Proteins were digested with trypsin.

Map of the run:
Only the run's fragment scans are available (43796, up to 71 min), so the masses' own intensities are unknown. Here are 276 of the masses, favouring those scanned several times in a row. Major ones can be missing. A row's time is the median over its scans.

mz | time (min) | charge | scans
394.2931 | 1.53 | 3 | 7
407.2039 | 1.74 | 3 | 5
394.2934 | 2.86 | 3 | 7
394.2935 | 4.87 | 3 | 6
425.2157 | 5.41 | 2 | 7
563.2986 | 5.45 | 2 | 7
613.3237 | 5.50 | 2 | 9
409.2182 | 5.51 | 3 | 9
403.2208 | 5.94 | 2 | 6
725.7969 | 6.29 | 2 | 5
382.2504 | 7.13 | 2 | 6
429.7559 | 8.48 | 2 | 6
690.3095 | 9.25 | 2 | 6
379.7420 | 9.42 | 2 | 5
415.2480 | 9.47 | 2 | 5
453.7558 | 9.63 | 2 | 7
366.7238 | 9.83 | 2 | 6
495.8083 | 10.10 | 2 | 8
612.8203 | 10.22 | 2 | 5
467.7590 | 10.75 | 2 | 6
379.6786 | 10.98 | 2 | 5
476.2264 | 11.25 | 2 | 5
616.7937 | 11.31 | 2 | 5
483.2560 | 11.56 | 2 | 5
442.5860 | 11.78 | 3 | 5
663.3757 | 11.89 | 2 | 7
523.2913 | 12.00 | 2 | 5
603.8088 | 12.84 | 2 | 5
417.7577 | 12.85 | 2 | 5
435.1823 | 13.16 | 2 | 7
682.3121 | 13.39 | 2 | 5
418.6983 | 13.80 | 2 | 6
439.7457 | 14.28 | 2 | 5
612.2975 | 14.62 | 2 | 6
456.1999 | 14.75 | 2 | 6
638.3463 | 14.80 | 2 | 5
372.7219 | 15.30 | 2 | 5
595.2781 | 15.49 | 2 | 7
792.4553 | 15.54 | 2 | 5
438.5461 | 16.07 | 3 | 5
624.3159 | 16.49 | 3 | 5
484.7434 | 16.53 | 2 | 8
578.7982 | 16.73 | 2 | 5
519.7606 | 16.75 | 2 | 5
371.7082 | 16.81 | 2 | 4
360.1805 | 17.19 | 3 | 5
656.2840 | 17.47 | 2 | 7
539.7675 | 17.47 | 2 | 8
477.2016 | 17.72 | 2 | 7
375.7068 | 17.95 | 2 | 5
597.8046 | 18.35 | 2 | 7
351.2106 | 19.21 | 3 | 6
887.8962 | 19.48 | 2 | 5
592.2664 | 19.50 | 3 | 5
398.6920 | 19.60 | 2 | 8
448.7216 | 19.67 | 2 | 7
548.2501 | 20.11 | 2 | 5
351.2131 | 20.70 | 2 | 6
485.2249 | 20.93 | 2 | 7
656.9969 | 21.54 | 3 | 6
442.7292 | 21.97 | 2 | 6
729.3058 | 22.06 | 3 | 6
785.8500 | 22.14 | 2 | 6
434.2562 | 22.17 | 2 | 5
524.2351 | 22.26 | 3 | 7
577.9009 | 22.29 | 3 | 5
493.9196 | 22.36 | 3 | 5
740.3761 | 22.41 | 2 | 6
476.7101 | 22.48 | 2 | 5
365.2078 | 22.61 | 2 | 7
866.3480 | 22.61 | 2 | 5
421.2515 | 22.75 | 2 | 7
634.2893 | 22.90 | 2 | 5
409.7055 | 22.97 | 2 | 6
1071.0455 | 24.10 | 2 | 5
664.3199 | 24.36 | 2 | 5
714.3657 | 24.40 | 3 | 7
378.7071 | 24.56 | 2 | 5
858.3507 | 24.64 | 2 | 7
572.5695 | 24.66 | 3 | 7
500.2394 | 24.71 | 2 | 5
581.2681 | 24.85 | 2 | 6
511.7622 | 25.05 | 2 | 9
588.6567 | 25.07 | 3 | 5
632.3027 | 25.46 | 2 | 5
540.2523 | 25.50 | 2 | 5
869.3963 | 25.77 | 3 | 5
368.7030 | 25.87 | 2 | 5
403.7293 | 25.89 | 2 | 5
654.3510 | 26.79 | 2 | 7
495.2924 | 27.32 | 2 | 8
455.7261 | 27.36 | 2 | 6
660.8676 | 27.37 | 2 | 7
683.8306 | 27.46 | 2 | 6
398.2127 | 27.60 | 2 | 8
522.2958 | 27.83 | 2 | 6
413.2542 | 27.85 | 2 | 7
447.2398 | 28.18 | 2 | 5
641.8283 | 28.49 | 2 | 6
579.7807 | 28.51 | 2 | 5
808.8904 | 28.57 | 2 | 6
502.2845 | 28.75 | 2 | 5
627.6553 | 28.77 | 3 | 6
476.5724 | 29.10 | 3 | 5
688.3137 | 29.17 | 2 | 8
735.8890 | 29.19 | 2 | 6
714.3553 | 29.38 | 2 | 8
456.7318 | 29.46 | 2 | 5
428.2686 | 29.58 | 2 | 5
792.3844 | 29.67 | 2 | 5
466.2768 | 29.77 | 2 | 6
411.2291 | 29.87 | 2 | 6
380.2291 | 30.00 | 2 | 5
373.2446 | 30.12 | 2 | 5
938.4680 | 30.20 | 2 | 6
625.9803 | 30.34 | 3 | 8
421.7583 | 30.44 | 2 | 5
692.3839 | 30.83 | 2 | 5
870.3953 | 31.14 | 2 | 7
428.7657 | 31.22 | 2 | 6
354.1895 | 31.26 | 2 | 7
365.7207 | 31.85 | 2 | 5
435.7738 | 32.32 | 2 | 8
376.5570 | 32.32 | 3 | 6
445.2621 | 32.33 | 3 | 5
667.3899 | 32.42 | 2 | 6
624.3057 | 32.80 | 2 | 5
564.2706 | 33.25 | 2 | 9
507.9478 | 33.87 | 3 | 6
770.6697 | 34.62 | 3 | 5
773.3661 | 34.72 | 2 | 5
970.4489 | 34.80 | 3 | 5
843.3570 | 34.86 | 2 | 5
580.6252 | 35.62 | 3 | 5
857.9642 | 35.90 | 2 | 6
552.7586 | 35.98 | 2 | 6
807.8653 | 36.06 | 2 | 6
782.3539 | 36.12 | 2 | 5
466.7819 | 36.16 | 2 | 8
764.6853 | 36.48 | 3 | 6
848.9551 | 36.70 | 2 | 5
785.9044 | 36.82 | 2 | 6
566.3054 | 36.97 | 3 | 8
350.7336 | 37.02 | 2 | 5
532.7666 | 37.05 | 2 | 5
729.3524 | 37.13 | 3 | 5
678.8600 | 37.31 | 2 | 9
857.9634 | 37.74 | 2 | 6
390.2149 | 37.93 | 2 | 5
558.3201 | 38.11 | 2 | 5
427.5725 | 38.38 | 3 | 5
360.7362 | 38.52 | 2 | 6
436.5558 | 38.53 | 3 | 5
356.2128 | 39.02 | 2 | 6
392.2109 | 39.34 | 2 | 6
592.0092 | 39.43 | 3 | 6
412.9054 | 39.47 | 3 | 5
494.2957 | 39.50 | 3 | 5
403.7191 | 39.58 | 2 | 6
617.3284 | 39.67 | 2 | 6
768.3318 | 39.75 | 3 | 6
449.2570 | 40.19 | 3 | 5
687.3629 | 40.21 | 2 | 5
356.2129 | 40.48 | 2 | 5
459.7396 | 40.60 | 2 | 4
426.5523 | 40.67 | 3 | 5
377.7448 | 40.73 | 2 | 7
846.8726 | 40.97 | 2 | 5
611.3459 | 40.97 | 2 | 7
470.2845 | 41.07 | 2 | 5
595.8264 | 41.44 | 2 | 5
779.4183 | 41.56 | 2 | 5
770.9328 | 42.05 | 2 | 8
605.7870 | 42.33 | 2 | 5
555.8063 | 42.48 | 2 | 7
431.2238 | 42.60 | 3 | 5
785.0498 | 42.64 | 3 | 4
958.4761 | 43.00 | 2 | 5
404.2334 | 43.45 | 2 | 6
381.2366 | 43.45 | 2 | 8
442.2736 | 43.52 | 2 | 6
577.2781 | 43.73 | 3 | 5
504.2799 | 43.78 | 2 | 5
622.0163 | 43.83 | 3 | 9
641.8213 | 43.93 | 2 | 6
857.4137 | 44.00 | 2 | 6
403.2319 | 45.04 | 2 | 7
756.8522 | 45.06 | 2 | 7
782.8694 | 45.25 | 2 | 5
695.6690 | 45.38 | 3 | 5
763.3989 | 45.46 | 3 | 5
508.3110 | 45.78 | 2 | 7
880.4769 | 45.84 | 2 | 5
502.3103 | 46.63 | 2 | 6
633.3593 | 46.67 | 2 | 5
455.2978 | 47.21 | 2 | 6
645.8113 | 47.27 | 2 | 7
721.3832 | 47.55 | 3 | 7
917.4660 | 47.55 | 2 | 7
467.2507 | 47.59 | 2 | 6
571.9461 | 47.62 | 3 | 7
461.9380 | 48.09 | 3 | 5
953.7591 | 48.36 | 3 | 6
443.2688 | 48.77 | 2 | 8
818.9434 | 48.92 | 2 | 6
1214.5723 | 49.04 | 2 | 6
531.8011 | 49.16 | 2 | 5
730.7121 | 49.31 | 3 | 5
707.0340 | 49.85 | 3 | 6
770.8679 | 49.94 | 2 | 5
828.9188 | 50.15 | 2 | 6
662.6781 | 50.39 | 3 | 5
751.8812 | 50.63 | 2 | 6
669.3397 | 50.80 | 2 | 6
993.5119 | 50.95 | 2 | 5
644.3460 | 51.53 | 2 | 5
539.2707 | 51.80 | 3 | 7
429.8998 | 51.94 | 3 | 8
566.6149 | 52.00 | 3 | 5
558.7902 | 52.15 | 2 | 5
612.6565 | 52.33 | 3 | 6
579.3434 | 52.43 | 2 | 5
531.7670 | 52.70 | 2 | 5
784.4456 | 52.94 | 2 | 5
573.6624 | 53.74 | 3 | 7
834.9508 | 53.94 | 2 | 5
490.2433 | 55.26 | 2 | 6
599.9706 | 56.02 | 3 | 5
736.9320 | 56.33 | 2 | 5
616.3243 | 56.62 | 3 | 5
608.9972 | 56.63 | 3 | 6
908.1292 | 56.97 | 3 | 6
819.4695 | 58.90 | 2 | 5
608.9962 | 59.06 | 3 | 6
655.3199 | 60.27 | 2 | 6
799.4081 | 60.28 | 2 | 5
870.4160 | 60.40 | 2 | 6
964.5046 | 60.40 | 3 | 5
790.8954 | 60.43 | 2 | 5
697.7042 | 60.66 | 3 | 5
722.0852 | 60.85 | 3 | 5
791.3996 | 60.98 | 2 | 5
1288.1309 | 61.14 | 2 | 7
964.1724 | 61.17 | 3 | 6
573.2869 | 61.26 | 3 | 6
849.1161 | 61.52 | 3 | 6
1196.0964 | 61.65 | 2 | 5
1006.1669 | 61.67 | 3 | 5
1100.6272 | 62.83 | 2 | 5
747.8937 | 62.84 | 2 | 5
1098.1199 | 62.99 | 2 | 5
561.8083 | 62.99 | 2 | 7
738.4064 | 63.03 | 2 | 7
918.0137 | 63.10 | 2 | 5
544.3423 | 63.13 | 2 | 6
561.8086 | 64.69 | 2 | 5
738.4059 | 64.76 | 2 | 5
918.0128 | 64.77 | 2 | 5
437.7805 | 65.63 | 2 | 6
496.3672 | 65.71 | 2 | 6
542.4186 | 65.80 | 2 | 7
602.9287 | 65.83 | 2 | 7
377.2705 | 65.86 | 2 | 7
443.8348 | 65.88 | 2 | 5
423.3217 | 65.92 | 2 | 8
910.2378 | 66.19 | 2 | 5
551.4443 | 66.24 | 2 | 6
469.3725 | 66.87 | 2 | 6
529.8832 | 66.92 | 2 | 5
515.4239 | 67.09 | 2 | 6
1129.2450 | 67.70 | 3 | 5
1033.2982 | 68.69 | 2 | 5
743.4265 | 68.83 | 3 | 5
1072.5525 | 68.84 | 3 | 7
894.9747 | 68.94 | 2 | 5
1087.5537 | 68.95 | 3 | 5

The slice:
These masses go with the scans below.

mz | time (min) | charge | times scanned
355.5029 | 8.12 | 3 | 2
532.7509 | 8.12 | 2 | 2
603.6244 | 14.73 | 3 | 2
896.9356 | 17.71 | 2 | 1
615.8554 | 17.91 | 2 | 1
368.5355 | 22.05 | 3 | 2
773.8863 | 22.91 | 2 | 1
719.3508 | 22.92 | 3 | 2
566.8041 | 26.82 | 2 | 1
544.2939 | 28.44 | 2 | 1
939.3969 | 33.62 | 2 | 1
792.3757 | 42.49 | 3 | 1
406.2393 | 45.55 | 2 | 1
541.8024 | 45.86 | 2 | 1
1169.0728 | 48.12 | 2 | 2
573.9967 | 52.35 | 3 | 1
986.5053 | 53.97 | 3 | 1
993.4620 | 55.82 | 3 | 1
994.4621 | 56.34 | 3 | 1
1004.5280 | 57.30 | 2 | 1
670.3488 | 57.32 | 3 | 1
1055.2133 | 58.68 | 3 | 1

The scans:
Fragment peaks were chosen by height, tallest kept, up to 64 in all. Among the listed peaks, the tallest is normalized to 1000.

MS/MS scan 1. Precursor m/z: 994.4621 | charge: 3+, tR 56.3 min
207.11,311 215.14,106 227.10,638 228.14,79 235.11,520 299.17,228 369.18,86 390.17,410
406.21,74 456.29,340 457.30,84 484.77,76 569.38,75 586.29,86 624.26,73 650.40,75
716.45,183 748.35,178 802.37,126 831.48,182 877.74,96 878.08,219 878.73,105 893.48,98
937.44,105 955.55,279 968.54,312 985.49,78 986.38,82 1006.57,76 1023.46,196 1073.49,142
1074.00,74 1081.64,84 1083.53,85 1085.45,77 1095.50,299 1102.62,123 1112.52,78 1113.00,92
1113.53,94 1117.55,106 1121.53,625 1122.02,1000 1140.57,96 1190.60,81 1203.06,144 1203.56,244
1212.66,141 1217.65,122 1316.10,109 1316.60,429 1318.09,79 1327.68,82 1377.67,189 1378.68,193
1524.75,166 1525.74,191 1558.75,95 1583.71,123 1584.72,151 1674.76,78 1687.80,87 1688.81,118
What each peak is:
mz,ion
456.29,y4
569.38,y5 +L
716.45,y6 +F
831.48,y7 +D
968.54,y8 +H
484.77,y8²⁺
1081.64,y9 +I
1212.66,y10 +M
1327.68,y11 +D
1558.75,y13 +C(cam)A
937.44,y16²⁺ +AED
1023.46,y18²⁺ +GD
1121.53,y20²⁺ +PV
1203.06,y21²⁺ +Y
1316.10,y23²⁺ +PE
877.74,y23³⁺
235.11,b2 +AY
1112.52,y20-H2O²⁺
1113.00,y20-NH3²⁺
207.11,a2
369.18,int(PVGD)
390.17,int(PEY)
586.29,int(PEYPV)
878.08,y23³⁺ 13C
1122.02,y20²⁺ 13C
1203.56,y21²⁺ 13C
1316.60,y23²⁺ 13C
Match: AYIPEYPVGDAEDC(cam)ADMIHDFLPIAR at M+3
ID confidence: 99%

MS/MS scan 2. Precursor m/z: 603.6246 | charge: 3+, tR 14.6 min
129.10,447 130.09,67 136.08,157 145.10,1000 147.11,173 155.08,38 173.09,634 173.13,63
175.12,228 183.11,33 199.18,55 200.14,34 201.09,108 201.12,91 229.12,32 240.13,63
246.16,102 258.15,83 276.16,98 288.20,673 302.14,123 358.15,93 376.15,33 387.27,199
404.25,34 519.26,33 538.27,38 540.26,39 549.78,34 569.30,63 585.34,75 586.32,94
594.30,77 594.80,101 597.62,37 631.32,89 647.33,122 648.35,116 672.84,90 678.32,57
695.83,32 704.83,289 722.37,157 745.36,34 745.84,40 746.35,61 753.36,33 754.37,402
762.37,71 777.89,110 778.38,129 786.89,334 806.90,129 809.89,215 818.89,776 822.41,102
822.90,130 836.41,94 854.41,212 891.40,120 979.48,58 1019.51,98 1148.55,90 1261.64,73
What each peak is:
mz,ion
147.11,y1 +K
276.16,y2 +E
404.25,y3 +K
647.33,y5 +NE
762.37,y6 +D
891.40,y7 +E
1019.51,y8 +K
1148.55,y9 +E
1261.64,y10 +I
631.32,y10²⁺
704.83,y11²⁺ +M(ox)
754.37,y12²⁺ +V
818.89,y13²⁺ +E
854.41,y14²⁺ +A
173.09,b2 +TA
302.14,b3 +E
129.10,y1-H2O
130.09,y1-NH3
258.15,y2-H2O
672.84,y11-CH4SO²⁺
695.83,y11-H2O²⁺
722.37,y12-CH4SO²⁺
745.36,y12-H2O²⁺
745.84,y12-NH3²⁺
786.89,y13-CH4SO²⁺
809.89,y13-H2O²⁺
822.41,y14-CH4SO²⁺
155.08,b2-H2O
145.10,a2
597.62,p-H2O³⁺
201.09,int(AE)
201.12,int(EV-CO)
229.12,int(EV)
358.15,int(EVM(ox)-H2O)
376.15,int(EVM(ox))
746.35,y12-NH3²⁺ 13C
Match: TAEVM(ox)IEKEDNEKEK
ID confidence: 99%

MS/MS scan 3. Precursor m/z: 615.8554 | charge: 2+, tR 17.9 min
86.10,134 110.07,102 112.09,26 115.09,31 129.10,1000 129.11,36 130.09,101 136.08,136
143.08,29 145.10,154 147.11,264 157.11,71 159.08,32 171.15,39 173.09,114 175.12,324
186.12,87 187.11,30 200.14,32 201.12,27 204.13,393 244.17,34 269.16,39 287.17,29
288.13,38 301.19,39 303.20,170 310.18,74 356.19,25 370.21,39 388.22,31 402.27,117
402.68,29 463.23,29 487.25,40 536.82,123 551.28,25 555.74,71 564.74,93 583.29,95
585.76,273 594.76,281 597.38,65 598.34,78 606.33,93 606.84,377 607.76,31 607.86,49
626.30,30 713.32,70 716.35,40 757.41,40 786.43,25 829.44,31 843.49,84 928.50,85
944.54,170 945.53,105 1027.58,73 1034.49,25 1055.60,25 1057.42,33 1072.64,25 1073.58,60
What each peak is:
mz,ion
147.11,y1 +K
204.13,y2 +G
303.20,y3 +V
402.27,y4 +V
843.49,y8
944.54,y9 +T
1072.64,y10 +K
536.82,y10²⁺
159.08,b2 +GT
287.17,b3 +K
388.22,b4 +T
716.35,b7 +EQA
829.44,b8 +I
928.50,b9 +V
1027.58,b10 +V
129.10,y1-H2O
130.09,y1-NH3
186.12,y2-H2O
187.11,y2-NH3
1055.60,y10-NH3
269.16,b3-H2O
370.21,b4-H2O
487.25,int(KTEQ)
86.10,imm(L/I)
Match: GTKTEQAIVVGK
ID confidence: 99%

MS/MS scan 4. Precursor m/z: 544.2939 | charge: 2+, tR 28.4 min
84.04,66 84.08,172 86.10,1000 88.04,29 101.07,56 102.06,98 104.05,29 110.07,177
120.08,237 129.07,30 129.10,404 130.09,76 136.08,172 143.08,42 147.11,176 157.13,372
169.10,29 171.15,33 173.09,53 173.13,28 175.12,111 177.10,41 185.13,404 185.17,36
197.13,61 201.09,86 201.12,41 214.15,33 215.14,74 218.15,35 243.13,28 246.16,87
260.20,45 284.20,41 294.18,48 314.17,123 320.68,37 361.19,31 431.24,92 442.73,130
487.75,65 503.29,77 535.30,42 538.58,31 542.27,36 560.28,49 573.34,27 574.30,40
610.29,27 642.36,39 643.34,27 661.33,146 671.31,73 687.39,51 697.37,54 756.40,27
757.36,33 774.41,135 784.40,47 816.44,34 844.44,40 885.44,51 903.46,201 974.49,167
What each peak is:
mz,ion
147.11,y1 +K
294.18,y2 +F
431.24,y3 +H
560.28,y4 +E
661.33,y5 +T
774.41,y6 +L
903.46,y7 +E
974.49,y8 +A
487.75,y8²⁺
185.13,b2 +IA
314.17,b3 +E
129.10,y1-H2O
130.09,y1-NH3
542.27,y4-H2O
756.40,y6-H2O
885.44,y7-H2O
157.13,a2
173.09,int(AE-CO)
197.13,int(LT-H2O)
201.09,int(AE)
215.14,int(LT)
243.13,int(EL)
84.04,imm(E-H2O)
84.08,imm(K-NH3)
86.10,imm(L/I)
102.06,imm(E)
110.07,imm(H)
120.08,imm(F)
Match: IAELTEHFK
ID confidence: 99%

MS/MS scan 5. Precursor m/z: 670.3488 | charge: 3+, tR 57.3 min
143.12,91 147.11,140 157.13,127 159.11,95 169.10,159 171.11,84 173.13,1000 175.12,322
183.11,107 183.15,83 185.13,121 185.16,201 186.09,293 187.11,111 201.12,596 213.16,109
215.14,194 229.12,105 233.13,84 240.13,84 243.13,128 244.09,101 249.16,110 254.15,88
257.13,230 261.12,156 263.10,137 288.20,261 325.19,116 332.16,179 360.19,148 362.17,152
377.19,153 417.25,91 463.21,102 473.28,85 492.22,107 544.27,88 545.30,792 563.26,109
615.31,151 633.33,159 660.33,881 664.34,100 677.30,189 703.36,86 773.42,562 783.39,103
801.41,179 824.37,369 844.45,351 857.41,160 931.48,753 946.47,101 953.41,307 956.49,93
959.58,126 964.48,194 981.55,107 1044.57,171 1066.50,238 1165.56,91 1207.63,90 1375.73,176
What each peak is:
mz,ion
175.12,y1 +R
288.20,y2 +L
545.30,y5 +GAE
660.33,y6 +D
773.42,y7 +L
844.45,y8 +A
931.48,y9 +S
1044.57,y10 +L
1207.63,y11 +Y
1375.73,y13 +PA
201.12,b2 +TV
463.21,b4 +FD
633.33,b6 +VA
801.41,b8 +PA
964.48,b9 +Y
183.11,b2-H2O
544.27,b5-H2O
615.31,b6-H2O
946.47,b9-H2O
173.13,a2
664.34,p-NH3³⁺
143.12,int(VA-CO)
157.13,int(AL-CO)
169.10,int(AP)
171.11,int(VA)
185.13,int(AL)
215.14,int(EL-CO)
229.12,int(LD)
240.13,int(APA)
243.13,int(EL)
244.09,int(DGA)
263.10,int(FD)
332.16,int(PAY)
362.17,int(VFD)
Match: TVFDVAPAYLSALDGAELR at M+1
ID confidence: 99%

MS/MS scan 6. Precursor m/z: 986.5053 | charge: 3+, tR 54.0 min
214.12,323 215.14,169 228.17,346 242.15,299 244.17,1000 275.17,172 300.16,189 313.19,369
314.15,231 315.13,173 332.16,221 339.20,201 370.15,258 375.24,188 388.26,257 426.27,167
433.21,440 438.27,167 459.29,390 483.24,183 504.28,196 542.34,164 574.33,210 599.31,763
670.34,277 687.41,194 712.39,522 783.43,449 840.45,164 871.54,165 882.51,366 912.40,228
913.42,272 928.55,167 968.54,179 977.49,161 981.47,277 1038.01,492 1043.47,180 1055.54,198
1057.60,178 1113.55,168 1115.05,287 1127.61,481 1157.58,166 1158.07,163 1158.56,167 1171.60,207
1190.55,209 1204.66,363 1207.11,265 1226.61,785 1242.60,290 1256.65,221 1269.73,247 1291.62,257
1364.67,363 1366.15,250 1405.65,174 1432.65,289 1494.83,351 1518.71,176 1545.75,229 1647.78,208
What each peak is:
mz,ion
244.17,y2 +PK
542.34,y6
928.55,y10
1057.60,y11 +E
1204.66,y12 +F
1226.61,y23²⁺
1364.67,y25²⁺ +FE
228.17,b2 +VK
375.24,b3 +F
504.28,b4 +E
1158.07,b20²⁺
1291.62,b24-NH3²⁺
214.12,int(VGG)
242.15,int(GAI)
313.19,int(VVGG)
339.20,int(GAIP)
Match: VKFEPMDANGEELYKFESTVVGGAIPK at M+2
ID confidence: 85%

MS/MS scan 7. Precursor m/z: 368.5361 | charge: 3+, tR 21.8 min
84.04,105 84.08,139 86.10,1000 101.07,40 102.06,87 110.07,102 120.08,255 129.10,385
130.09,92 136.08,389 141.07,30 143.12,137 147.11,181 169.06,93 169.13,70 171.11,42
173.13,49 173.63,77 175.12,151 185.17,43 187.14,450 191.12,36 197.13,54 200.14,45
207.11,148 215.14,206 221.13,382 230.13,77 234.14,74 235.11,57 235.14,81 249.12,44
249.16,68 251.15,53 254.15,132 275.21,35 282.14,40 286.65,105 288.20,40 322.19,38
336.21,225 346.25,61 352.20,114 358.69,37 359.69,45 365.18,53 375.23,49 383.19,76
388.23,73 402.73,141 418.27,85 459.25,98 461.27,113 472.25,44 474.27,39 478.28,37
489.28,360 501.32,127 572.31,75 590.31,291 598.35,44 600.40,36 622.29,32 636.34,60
What each peak is:
mz,ion
147.11,y1 +K
275.21,y2 +K
346.25,y3 +A
173.63,y3²⁺
461.27,y4 +D
590.31,y5 +E
352.20,y6²⁺ +L
402.73,y7²⁺ +T
129.10,y1-H2O
130.09,y1-NH3
572.31,y5-H2O
286.65,y5-H2O²⁺
169.06,b2-H2O
282.14,b3-H2O
383.19,b4-H2O
102.06,a1
84.04,imm(E-H2O)
84.08,imm(K-NH3)
86.10,imm(L/I)
Match: EGITLEDAKK
ID confidence: 99%

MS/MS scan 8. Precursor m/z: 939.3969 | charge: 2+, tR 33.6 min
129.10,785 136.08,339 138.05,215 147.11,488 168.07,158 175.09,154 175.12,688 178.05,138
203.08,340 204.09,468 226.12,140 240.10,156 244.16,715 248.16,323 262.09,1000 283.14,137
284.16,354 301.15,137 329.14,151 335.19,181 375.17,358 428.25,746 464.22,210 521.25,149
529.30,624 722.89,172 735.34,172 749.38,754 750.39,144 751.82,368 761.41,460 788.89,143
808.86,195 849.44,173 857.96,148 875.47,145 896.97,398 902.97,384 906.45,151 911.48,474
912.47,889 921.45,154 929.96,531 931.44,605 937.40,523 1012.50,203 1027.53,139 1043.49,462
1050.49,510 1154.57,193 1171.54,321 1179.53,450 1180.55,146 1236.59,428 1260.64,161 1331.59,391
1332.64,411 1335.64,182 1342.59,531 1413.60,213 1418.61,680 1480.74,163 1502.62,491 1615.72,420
What each peak is:
mz,ion
147.11,y1 +K
464.22,y4 +GME
735.34,y6 +RD
937.40,y8 +SD
1050.49,y9 +I
1179.53,y10 +E
1342.59,y11 +Y
1502.62,y12 +C(cam)
751.82,y12²⁺
1615.72,y13 +L
262.09,b2 +TC(cam)
375.17,b3 +L
1413.60,b11
129.10,y1-H2O
136.08,imm(Y)
Match: TC(cam)LC(cam)YEISDRDGMEK at M+1
ID confidence: 99%

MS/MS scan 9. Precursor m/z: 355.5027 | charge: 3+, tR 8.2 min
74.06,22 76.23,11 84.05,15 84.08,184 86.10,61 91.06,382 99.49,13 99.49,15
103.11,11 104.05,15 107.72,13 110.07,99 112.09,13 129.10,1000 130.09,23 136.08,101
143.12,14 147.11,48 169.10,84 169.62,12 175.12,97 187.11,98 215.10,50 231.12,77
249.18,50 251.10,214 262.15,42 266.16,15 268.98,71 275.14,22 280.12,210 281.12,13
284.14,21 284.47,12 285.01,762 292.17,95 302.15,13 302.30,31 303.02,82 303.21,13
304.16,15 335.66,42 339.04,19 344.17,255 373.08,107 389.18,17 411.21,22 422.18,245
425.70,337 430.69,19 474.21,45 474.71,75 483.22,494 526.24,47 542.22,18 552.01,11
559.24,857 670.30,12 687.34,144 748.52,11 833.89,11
What each peak is:
mz,ion
175.12,y1 +R
262.15,y2 +S
422.18,y3 +C(cam)
559.24,y4 +H
280.12,y4²⁺
687.34,y5 +K
344.17,y5²⁺
425.70,y6²⁺ +Y
483.22,y7²⁺ +D
215.10,b2 +VD
670.30,y5-NH3
335.66,y5-NH3²⁺
474.21,y7-H2O²⁺
474.71,y7-NH3²⁺
187.11,a2
266.16,int(KH)
292.17,int(YK)
84.08,imm(K-NH3)
110.07,imm(H)
112.09,imm(R-NH3)
136.08,imm(Y)
Match: VDYKHC(cam)SR
ID confidence: 99%

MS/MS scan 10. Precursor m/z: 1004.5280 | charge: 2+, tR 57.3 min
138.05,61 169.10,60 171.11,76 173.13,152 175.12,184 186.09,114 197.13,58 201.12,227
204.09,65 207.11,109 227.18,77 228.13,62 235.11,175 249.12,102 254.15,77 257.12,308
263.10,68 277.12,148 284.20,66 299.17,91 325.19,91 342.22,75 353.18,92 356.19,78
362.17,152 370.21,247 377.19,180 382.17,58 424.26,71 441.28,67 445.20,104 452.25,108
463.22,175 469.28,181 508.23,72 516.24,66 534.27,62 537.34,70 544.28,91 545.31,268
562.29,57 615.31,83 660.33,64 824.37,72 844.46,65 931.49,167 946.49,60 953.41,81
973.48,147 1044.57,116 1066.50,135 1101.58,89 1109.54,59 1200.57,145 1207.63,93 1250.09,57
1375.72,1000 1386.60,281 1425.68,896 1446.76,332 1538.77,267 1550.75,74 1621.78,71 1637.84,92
What each peak is:
mz,ion
175.12,y1 +R
545.31,y5
660.33,y6 +D
844.46,y8 +AL
931.49,y9 +S
1044.57,y10 +L
1207.63,y11 +Y
1375.72,y13 +PA
1446.76,y14 +A
201.12,b2 +TV
463.22,b4 +FD
562.29,b5 +V
544.28,b5-H2O
615.31,b6-H2O
173.13,a2
362.17,int(VFD)
Match: TVFDVAPAYLSALDGAELR
ID confidence: 99%

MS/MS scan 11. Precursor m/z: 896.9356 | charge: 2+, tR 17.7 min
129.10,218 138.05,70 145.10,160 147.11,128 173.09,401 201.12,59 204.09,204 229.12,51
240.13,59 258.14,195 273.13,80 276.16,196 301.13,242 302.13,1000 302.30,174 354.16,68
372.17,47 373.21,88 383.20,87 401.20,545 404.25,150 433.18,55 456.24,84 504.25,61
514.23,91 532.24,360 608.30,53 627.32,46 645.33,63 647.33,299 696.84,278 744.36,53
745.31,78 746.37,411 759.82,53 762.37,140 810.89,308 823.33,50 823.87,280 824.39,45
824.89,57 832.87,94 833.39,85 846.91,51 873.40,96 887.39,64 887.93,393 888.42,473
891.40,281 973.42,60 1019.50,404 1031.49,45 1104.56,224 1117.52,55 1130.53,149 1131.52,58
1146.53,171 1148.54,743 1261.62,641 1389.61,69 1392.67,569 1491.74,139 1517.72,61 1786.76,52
Relative to scan 2, the neutral mass is about 16.00 Da lighter. Recurring here: that scan's y2, y3, y5, y6, y7, y8, y9 and y10. Moved by the same mass, divided by the ion's charge: scan 2's y11²⁺ to 696.84, y12²⁺ to 746.37, y13²⁺ to 810.89.
What each peak is:
mz,ion
147.11,y1 +K
276.16,y2 +E
404.25,y3 +K
647.33,y5 +NE
762.37,y6 +D
891.40,y7 +E
1019.50,y8 +K
1148.54,y9 +E
1261.62,y10 +I
1392.67,y11 +M
696.84,y11²⁺
1491.74,y12 +V
746.37,y12²⁺
810.89,y13²⁺ +E
173.09,b2 +TA
302.13,b3 +E
401.20,b4 +V
532.24,b5 +M
645.33,b6 +I
1031.49,b9 +EKE
1146.53,b10 +D
1389.61,b12 +NE
1517.72,b13 +K
823.87,b14²⁺ +E
129.10,y1-H2O
258.14,y2-H2O
873.40,y7-H2O
1130.53,y9-H2O
1131.52,y9-NH3
383.20,b4-H2O
514.23,b5-H2O
627.32,b6-H2O
145.10,a2
373.21,a4
504.25,a5
887.93,p-H2O²⁺
888.42,p-NH3²⁺
201.12,int(EV-CO)
229.12,int(EV)
Match: TAEVMIEKEDNEKEK
ID confidence: 99%

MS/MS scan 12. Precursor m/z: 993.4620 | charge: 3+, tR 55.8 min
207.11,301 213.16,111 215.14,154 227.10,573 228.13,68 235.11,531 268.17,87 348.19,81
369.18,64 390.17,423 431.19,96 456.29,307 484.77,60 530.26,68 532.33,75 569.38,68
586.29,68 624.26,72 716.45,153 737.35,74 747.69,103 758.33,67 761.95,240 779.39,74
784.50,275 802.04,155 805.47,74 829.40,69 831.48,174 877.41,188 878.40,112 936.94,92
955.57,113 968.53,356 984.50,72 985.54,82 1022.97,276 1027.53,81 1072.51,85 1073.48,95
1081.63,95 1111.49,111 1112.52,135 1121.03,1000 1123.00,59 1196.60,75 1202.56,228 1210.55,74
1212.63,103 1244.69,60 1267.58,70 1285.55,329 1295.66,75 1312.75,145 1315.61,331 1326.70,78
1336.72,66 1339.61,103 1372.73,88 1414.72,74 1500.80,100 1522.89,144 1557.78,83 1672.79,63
What each peak is:
mz,ion
456.29,y4
569.38,y5 +L
716.45,y6 +F
831.48,y7 +D
968.53,y8 +H
484.77,y8²⁺
1081.63,y9 +I
1267.58,y22²⁺
235.11,b2 +AY
348.19,b3 +I
737.35,b6 +PEY
1112.52,y20-H2O²⁺
207.11,a2
369.18,int(PVGD)
390.17,int(PEY)
586.29,int(PEYPV)
Match: AYIPEYPVGDAEDC(cam)ADMIHDFLPIAR
ID confidence: 90%

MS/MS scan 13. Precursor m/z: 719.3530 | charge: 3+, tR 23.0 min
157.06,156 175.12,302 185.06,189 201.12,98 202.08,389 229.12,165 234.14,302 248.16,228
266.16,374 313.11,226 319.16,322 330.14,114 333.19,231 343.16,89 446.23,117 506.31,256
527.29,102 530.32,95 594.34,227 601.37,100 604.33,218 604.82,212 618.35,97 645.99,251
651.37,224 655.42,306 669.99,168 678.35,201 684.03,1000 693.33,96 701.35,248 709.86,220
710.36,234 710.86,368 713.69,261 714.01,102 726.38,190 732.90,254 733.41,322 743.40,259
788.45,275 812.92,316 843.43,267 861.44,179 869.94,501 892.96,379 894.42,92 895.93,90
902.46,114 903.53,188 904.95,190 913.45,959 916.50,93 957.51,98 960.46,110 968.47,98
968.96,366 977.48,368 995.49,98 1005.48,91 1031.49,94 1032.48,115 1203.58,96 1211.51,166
What each peak is:
mz,ion
319.16,y3 +GDK
903.53,y8
530.32,y9²⁺ +R
651.37,y11²⁺ +NQ
732.90,y12²⁺ +Y
812.92,y13²⁺ +C(cam)
869.94,y14²⁺ +N
913.45,y15²⁺ +S
977.48,y16²⁺ +Q
202.08,b2 +SN
330.14,b3 +Q
968.47,y16-H2O²⁺
968.96,y16-NH3²⁺
185.06,b2-NH3
313.11,b3-NH3
333.19,int(FKG)
Match: SNQSNC(cam)YNQRPIVFKGDK at M+1
ID confidence: 99%

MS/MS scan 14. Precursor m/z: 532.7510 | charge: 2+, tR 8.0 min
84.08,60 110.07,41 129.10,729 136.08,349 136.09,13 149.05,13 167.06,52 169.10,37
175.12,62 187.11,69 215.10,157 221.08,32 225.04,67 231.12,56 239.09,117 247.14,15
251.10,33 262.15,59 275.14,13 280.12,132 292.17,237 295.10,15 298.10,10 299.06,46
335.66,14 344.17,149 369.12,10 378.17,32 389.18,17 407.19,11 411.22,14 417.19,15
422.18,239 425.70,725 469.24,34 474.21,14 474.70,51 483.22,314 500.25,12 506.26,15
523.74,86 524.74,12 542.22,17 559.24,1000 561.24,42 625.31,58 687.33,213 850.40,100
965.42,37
Same neutral mass as scan 9, at another charge and at about the same time. Recurring here: that scan's y2, y3, y4, y4²⁺, y5, y5²⁺, y6²⁺ and y7²⁺.
What each peak is:
mz,ion
175.12,y1 +R
262.15,y2 +S
422.18,y3 +C(cam)
559.24,y4 +H
280.12,y4²⁺
687.33,y5 +K
344.17,y5²⁺
850.40,y6 +Y
425.70,y6²⁺
965.42,y7 +D
483.22,y7²⁺
215.10,b2 +VD
378.17,b3 +Y
506.26,b4 +K
542.22,y4-NH3
335.66,y5-NH3²⁺
417.19,y6-NH3²⁺
474.21,y7-H2O²⁺
474.70,y7-NH3²⁺
625.31,b5-H2O
187.11,a2
523.74,p-H2O²⁺
292.17,int(YK)
298.10,int(HC(cam))
407.19,int(DYK)
84.08,imm(K-NH3)
110.07,imm(H)
136.08,imm(Y)
Match: VDYKHC(cam)SR
ID confidence: 99%

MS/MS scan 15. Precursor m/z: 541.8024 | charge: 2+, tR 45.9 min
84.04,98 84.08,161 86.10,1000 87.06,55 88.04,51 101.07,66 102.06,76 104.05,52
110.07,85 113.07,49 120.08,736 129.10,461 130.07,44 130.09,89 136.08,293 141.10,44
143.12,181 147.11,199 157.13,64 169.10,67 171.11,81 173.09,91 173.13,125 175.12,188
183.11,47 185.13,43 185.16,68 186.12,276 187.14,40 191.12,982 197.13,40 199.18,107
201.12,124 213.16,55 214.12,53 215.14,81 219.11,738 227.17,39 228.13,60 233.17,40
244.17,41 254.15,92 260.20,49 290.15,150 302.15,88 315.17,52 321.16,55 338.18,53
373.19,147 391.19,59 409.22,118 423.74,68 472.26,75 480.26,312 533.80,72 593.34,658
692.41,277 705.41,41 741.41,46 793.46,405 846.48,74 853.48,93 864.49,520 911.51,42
What each peak is: nothing assigned
Match: no reliable match

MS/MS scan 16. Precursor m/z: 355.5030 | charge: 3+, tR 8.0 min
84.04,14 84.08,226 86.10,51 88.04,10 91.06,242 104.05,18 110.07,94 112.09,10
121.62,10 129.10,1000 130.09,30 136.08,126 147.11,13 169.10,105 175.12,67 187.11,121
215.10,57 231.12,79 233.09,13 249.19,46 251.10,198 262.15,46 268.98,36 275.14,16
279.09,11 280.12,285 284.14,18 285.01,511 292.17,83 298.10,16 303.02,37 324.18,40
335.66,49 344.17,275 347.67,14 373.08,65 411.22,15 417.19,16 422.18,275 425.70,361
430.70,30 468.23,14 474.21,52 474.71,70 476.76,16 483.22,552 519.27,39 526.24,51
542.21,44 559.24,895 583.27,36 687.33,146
The same neutral mass as scan 14, at another charge and at about the same time. Recurring here: scan 14's y2, y3, y4, y4²⁺, y5, y5²⁺, y6²⁺ and y7²⁺.
What each peak is:
mz,ion
175.12,y1 +R
262.15,y2 +S
422.18,y3 +C(cam)
559.24,y4 +H
280.12,y4²⁺
687.33,y5 +K
344.17,y5²⁺
425.70,y6²⁺ +Y
284.14,y6³⁺
483.22,y7²⁺ +D
215.10,b2 +VD
542.21,y4-NH3
335.66,y5-NH3²⁺
417.19,y6-NH3²⁺
474.21,y7-H2O²⁺
474.71,y7-NH3²⁺
187.11,a2
251.10,int(DY-CO)
279.09,int(DY)
292.17,int(YK)
298.10,int(HC(cam))
84.08,imm(K-NH3)
88.04,imm(D)
110.07,imm(H)
112.09,imm(R-NH3)
136.08,imm(Y)
Match: VDYKHC(cam)SR
ID confidence: 99%

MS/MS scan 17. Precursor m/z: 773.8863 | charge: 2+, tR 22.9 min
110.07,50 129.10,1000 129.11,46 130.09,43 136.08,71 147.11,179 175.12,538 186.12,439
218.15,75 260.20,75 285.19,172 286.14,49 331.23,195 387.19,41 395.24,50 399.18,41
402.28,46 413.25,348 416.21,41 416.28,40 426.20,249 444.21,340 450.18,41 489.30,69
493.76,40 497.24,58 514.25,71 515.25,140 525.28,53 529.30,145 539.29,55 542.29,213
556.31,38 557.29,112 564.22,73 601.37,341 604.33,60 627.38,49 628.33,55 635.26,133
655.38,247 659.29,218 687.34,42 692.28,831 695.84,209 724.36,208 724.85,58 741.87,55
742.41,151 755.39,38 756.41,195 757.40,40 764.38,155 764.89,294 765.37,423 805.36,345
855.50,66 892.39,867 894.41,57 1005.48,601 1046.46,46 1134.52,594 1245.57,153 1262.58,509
What each peak is:
mz,ion
175.12,y1 +R
450.18,y3 +C(cam)D
564.22,y4 +N
635.26,y5 +A
692.28,y6 +G
805.36,y7 +I
892.39,y8 +S
1005.48,y9 +L
1134.52,y10 +E
1262.58,y11 +Q
695.84,y12²⁺ +K
724.36,y13²⁺ +G
285.19,b3 +VGK
413.25,b4 +Q
542.29,b5 +E
655.38,b6 +L
742.41,b7 +S
855.50,b8 +I
1245.57,y11-NH3
395.24,b4-H2O
129.10,a2
627.38,a6
764.89,p-H2O²⁺
765.37,p-NH3²⁺
186.12,int(GK)
129.11,imm(R)
Match: VGKQELSIGANC(cam)DR
ID confidence: 99%

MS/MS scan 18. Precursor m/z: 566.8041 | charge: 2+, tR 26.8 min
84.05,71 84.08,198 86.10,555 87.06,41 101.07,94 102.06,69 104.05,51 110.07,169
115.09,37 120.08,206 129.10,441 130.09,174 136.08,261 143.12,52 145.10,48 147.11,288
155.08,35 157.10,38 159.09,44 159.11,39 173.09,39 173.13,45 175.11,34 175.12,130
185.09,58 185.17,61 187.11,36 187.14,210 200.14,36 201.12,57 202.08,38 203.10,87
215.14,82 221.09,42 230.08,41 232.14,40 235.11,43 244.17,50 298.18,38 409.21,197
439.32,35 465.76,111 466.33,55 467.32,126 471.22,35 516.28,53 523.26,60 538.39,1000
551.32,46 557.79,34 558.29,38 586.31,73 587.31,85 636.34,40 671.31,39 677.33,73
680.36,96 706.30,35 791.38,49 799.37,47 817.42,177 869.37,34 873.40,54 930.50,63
What each peak is:
mz,ion
147.11,y1 +K
551.32,y5
680.36,y6 +E
817.42,y7 +H
409.21,y7²⁺
930.50,y8 +I
465.76,y8²⁺
516.28,y9²⁺ +T
203.10,b2 +TT
129.10,y1-H2O
130.09,y1-NH3
185.09,b2-H2O
298.18,b3-H2O
175.11,a2
558.29,p-NH3²⁺
84.05,imm(E-H2O)
84.08,imm(K-NH3)
86.10,imm(L/I)
102.06,imm(E)
110.07,imm(H)
120.08,imm(F)
Match: TTIHESFGIK
ID confidence: 99%

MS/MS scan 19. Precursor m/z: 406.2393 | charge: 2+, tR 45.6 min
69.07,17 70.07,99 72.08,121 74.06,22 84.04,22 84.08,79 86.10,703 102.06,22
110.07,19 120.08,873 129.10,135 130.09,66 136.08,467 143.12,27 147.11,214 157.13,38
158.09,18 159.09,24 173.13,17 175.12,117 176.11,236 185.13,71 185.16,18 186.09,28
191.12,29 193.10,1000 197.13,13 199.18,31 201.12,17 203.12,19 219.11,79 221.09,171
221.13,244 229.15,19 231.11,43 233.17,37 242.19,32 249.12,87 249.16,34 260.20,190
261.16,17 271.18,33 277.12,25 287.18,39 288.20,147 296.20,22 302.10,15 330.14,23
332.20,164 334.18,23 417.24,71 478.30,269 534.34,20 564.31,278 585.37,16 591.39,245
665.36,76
What each peak is: nothing assigned
Match: none found

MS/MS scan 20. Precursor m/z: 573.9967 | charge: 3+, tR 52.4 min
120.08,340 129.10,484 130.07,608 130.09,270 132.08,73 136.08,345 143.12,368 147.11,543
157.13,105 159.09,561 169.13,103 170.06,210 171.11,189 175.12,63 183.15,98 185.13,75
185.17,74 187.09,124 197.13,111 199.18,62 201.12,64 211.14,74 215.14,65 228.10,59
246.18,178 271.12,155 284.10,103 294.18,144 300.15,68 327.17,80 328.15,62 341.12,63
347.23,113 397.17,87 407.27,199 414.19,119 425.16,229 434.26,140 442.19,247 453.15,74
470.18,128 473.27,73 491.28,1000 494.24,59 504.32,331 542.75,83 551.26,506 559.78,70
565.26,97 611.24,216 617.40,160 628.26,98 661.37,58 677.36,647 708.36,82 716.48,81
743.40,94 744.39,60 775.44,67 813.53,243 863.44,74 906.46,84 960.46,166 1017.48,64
What each peak is: nothing assigned
Match: no confident match

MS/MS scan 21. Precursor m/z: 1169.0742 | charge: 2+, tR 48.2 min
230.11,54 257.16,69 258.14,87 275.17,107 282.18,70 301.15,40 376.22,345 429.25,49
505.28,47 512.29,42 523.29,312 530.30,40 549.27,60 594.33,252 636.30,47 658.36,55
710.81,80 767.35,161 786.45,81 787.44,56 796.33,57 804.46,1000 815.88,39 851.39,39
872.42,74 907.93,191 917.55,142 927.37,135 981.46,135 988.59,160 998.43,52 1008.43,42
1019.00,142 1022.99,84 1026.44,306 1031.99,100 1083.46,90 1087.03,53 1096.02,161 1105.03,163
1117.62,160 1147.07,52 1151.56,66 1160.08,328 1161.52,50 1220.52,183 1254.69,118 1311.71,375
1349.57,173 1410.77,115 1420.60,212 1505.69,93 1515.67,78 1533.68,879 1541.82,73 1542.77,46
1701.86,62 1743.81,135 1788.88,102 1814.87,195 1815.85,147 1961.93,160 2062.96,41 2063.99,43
What each peak is:
mz,ion
275.17,y2 +QK
376.22,y3 +T
523.29,y4 +F
594.33,y5 +A
804.46,y7 +PL
917.55,y8 +L
988.59,y9 +A
1117.62,y10 +E
1254.69,y11 +H
1311.71,y12 +G
1410.77,y13 +V
1541.82,y14 +M
1701.86,y15 +C(cam)
1788.88,y16 +S
1019.00,y18²⁺ +TF
1105.03,y20²⁺ +GD
301.15,b3 +KGD
549.27,b5 +TF
636.30,b6 +S
796.33,b7 +C(cam)
927.37,b8 +M
1026.44,b9 +V
1083.46,b10 +G
1220.52,b11 +H
1349.57,b12 +E
1420.60,b13 +A
710.81,b13²⁺
1533.68,b14 +L
767.35,b14²⁺
815.88,b15²⁺ +P
1743.81,b16 +L
872.42,b16²⁺
1814.87,b17 +A
907.93,b17²⁺
1961.93,b18 +F
981.46,b18²⁺
2062.96,b19 +T
1031.99,b19²⁺
1096.02,b20²⁺ +Q
257.16,y2-H2O
258.14,y2-NH3
505.28,y4-H2O
786.45,y7-H2O
787.44,y7-NH3
1008.43,b9-H2O
1515.67,b14-H2O
1022.99,b19-H2O²⁺
1087.03,b20-H2O²⁺
1505.69,a14
1160.08,p-H2O²⁺
230.11,int(TQ)
282.18,int(ALP)
429.25,int(PLAF)
530.30,int(PLAFT)
658.36,int(PLAFTQ)
Match: KGDTFSC(cam)MVGHEALPLAFTQK
ID confidence: 99%

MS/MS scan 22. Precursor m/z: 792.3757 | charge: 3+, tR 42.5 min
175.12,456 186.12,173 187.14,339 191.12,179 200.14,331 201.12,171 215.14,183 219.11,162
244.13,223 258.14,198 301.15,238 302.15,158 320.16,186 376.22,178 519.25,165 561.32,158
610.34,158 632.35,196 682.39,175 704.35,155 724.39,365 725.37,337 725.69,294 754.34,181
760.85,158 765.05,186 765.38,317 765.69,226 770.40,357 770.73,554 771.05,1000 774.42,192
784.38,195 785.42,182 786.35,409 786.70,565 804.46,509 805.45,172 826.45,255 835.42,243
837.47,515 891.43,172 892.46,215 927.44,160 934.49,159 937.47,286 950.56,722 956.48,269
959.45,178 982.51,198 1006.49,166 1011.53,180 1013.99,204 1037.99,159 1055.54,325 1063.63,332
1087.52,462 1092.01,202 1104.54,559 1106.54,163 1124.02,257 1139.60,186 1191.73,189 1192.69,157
What each peak is: nothing assigned
Match: not identified

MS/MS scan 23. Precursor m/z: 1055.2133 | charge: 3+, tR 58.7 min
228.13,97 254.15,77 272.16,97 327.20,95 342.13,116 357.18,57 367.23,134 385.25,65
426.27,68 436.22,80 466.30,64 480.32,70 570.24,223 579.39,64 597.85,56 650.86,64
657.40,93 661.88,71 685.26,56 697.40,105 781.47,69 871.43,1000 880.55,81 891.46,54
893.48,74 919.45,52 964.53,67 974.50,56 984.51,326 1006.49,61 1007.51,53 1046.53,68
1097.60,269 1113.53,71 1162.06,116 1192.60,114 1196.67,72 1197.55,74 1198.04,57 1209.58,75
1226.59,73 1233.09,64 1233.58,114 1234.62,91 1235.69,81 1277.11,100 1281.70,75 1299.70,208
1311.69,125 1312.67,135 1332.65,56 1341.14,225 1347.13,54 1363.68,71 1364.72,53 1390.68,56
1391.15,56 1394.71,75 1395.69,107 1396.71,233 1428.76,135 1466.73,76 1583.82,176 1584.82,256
What each peak is:
mz,ion
871.43,y8
436.22,y8²⁺
984.51,y9 +I
1097.60,y10 +I
1196.67,y11 +V
1311.69,y12 +D
480.32,b5
579.39,b6 +V
781.47,b8 +AM
880.55,b9 +V
1281.70,b13
1396.71,b14 +D
1332.65,y25-H2O²⁺
342.13,int(PDE)
367.23,int(GIPV)
570.24,int(PDEID)
Match: LGIPVVAMVDTNADPDEIDVIIPANDDAIR at M+2
ID confidence: 90%

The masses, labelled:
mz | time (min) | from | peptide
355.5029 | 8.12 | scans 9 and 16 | VDYKHC(cam)SR
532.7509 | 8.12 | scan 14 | VDYKHC(cam)SR
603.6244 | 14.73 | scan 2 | TAEVM(ox)IEKEDNEKEK
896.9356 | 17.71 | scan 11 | TAEVMIEKEDNEKEK
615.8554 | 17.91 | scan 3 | GTKTEQAIVVGK
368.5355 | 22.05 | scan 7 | EGITLEDAKK
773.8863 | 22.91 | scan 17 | VGKQELSIGANC(cam)DR
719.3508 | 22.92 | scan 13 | SNQSNC(cam)YNQRPIVFKGDK at M+1
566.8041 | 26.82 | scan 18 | TTIHESFGIK
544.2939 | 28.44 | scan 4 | IAELTEHFK
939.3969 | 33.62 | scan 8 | TC(cam)LC(cam)YEISDRDGMEK at M+1
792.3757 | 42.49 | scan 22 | not assigned
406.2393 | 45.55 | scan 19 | not assigned
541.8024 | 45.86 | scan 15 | not assigned
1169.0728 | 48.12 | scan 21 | KGDTFSC(cam)MVGHEALPLAFTQK
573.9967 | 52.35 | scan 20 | not assigned
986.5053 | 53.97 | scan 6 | VKFEPMDANGEELYKFESTVVGGAIPK at M+2
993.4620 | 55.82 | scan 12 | AYIPEYPVGDAEDC(cam)ADMIHDFLPIAR
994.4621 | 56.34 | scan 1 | AYIPEYPVGDAEDC(cam)ADMIHDFLPIAR at M+3
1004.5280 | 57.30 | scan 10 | TVFDVAPAYLSALDGAELR
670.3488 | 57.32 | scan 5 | TVFDVAPAYLSALDGAELR at M+1
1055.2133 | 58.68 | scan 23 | LGIPVVAMVDTNADPDEIDVIIPANDDAIR at M+2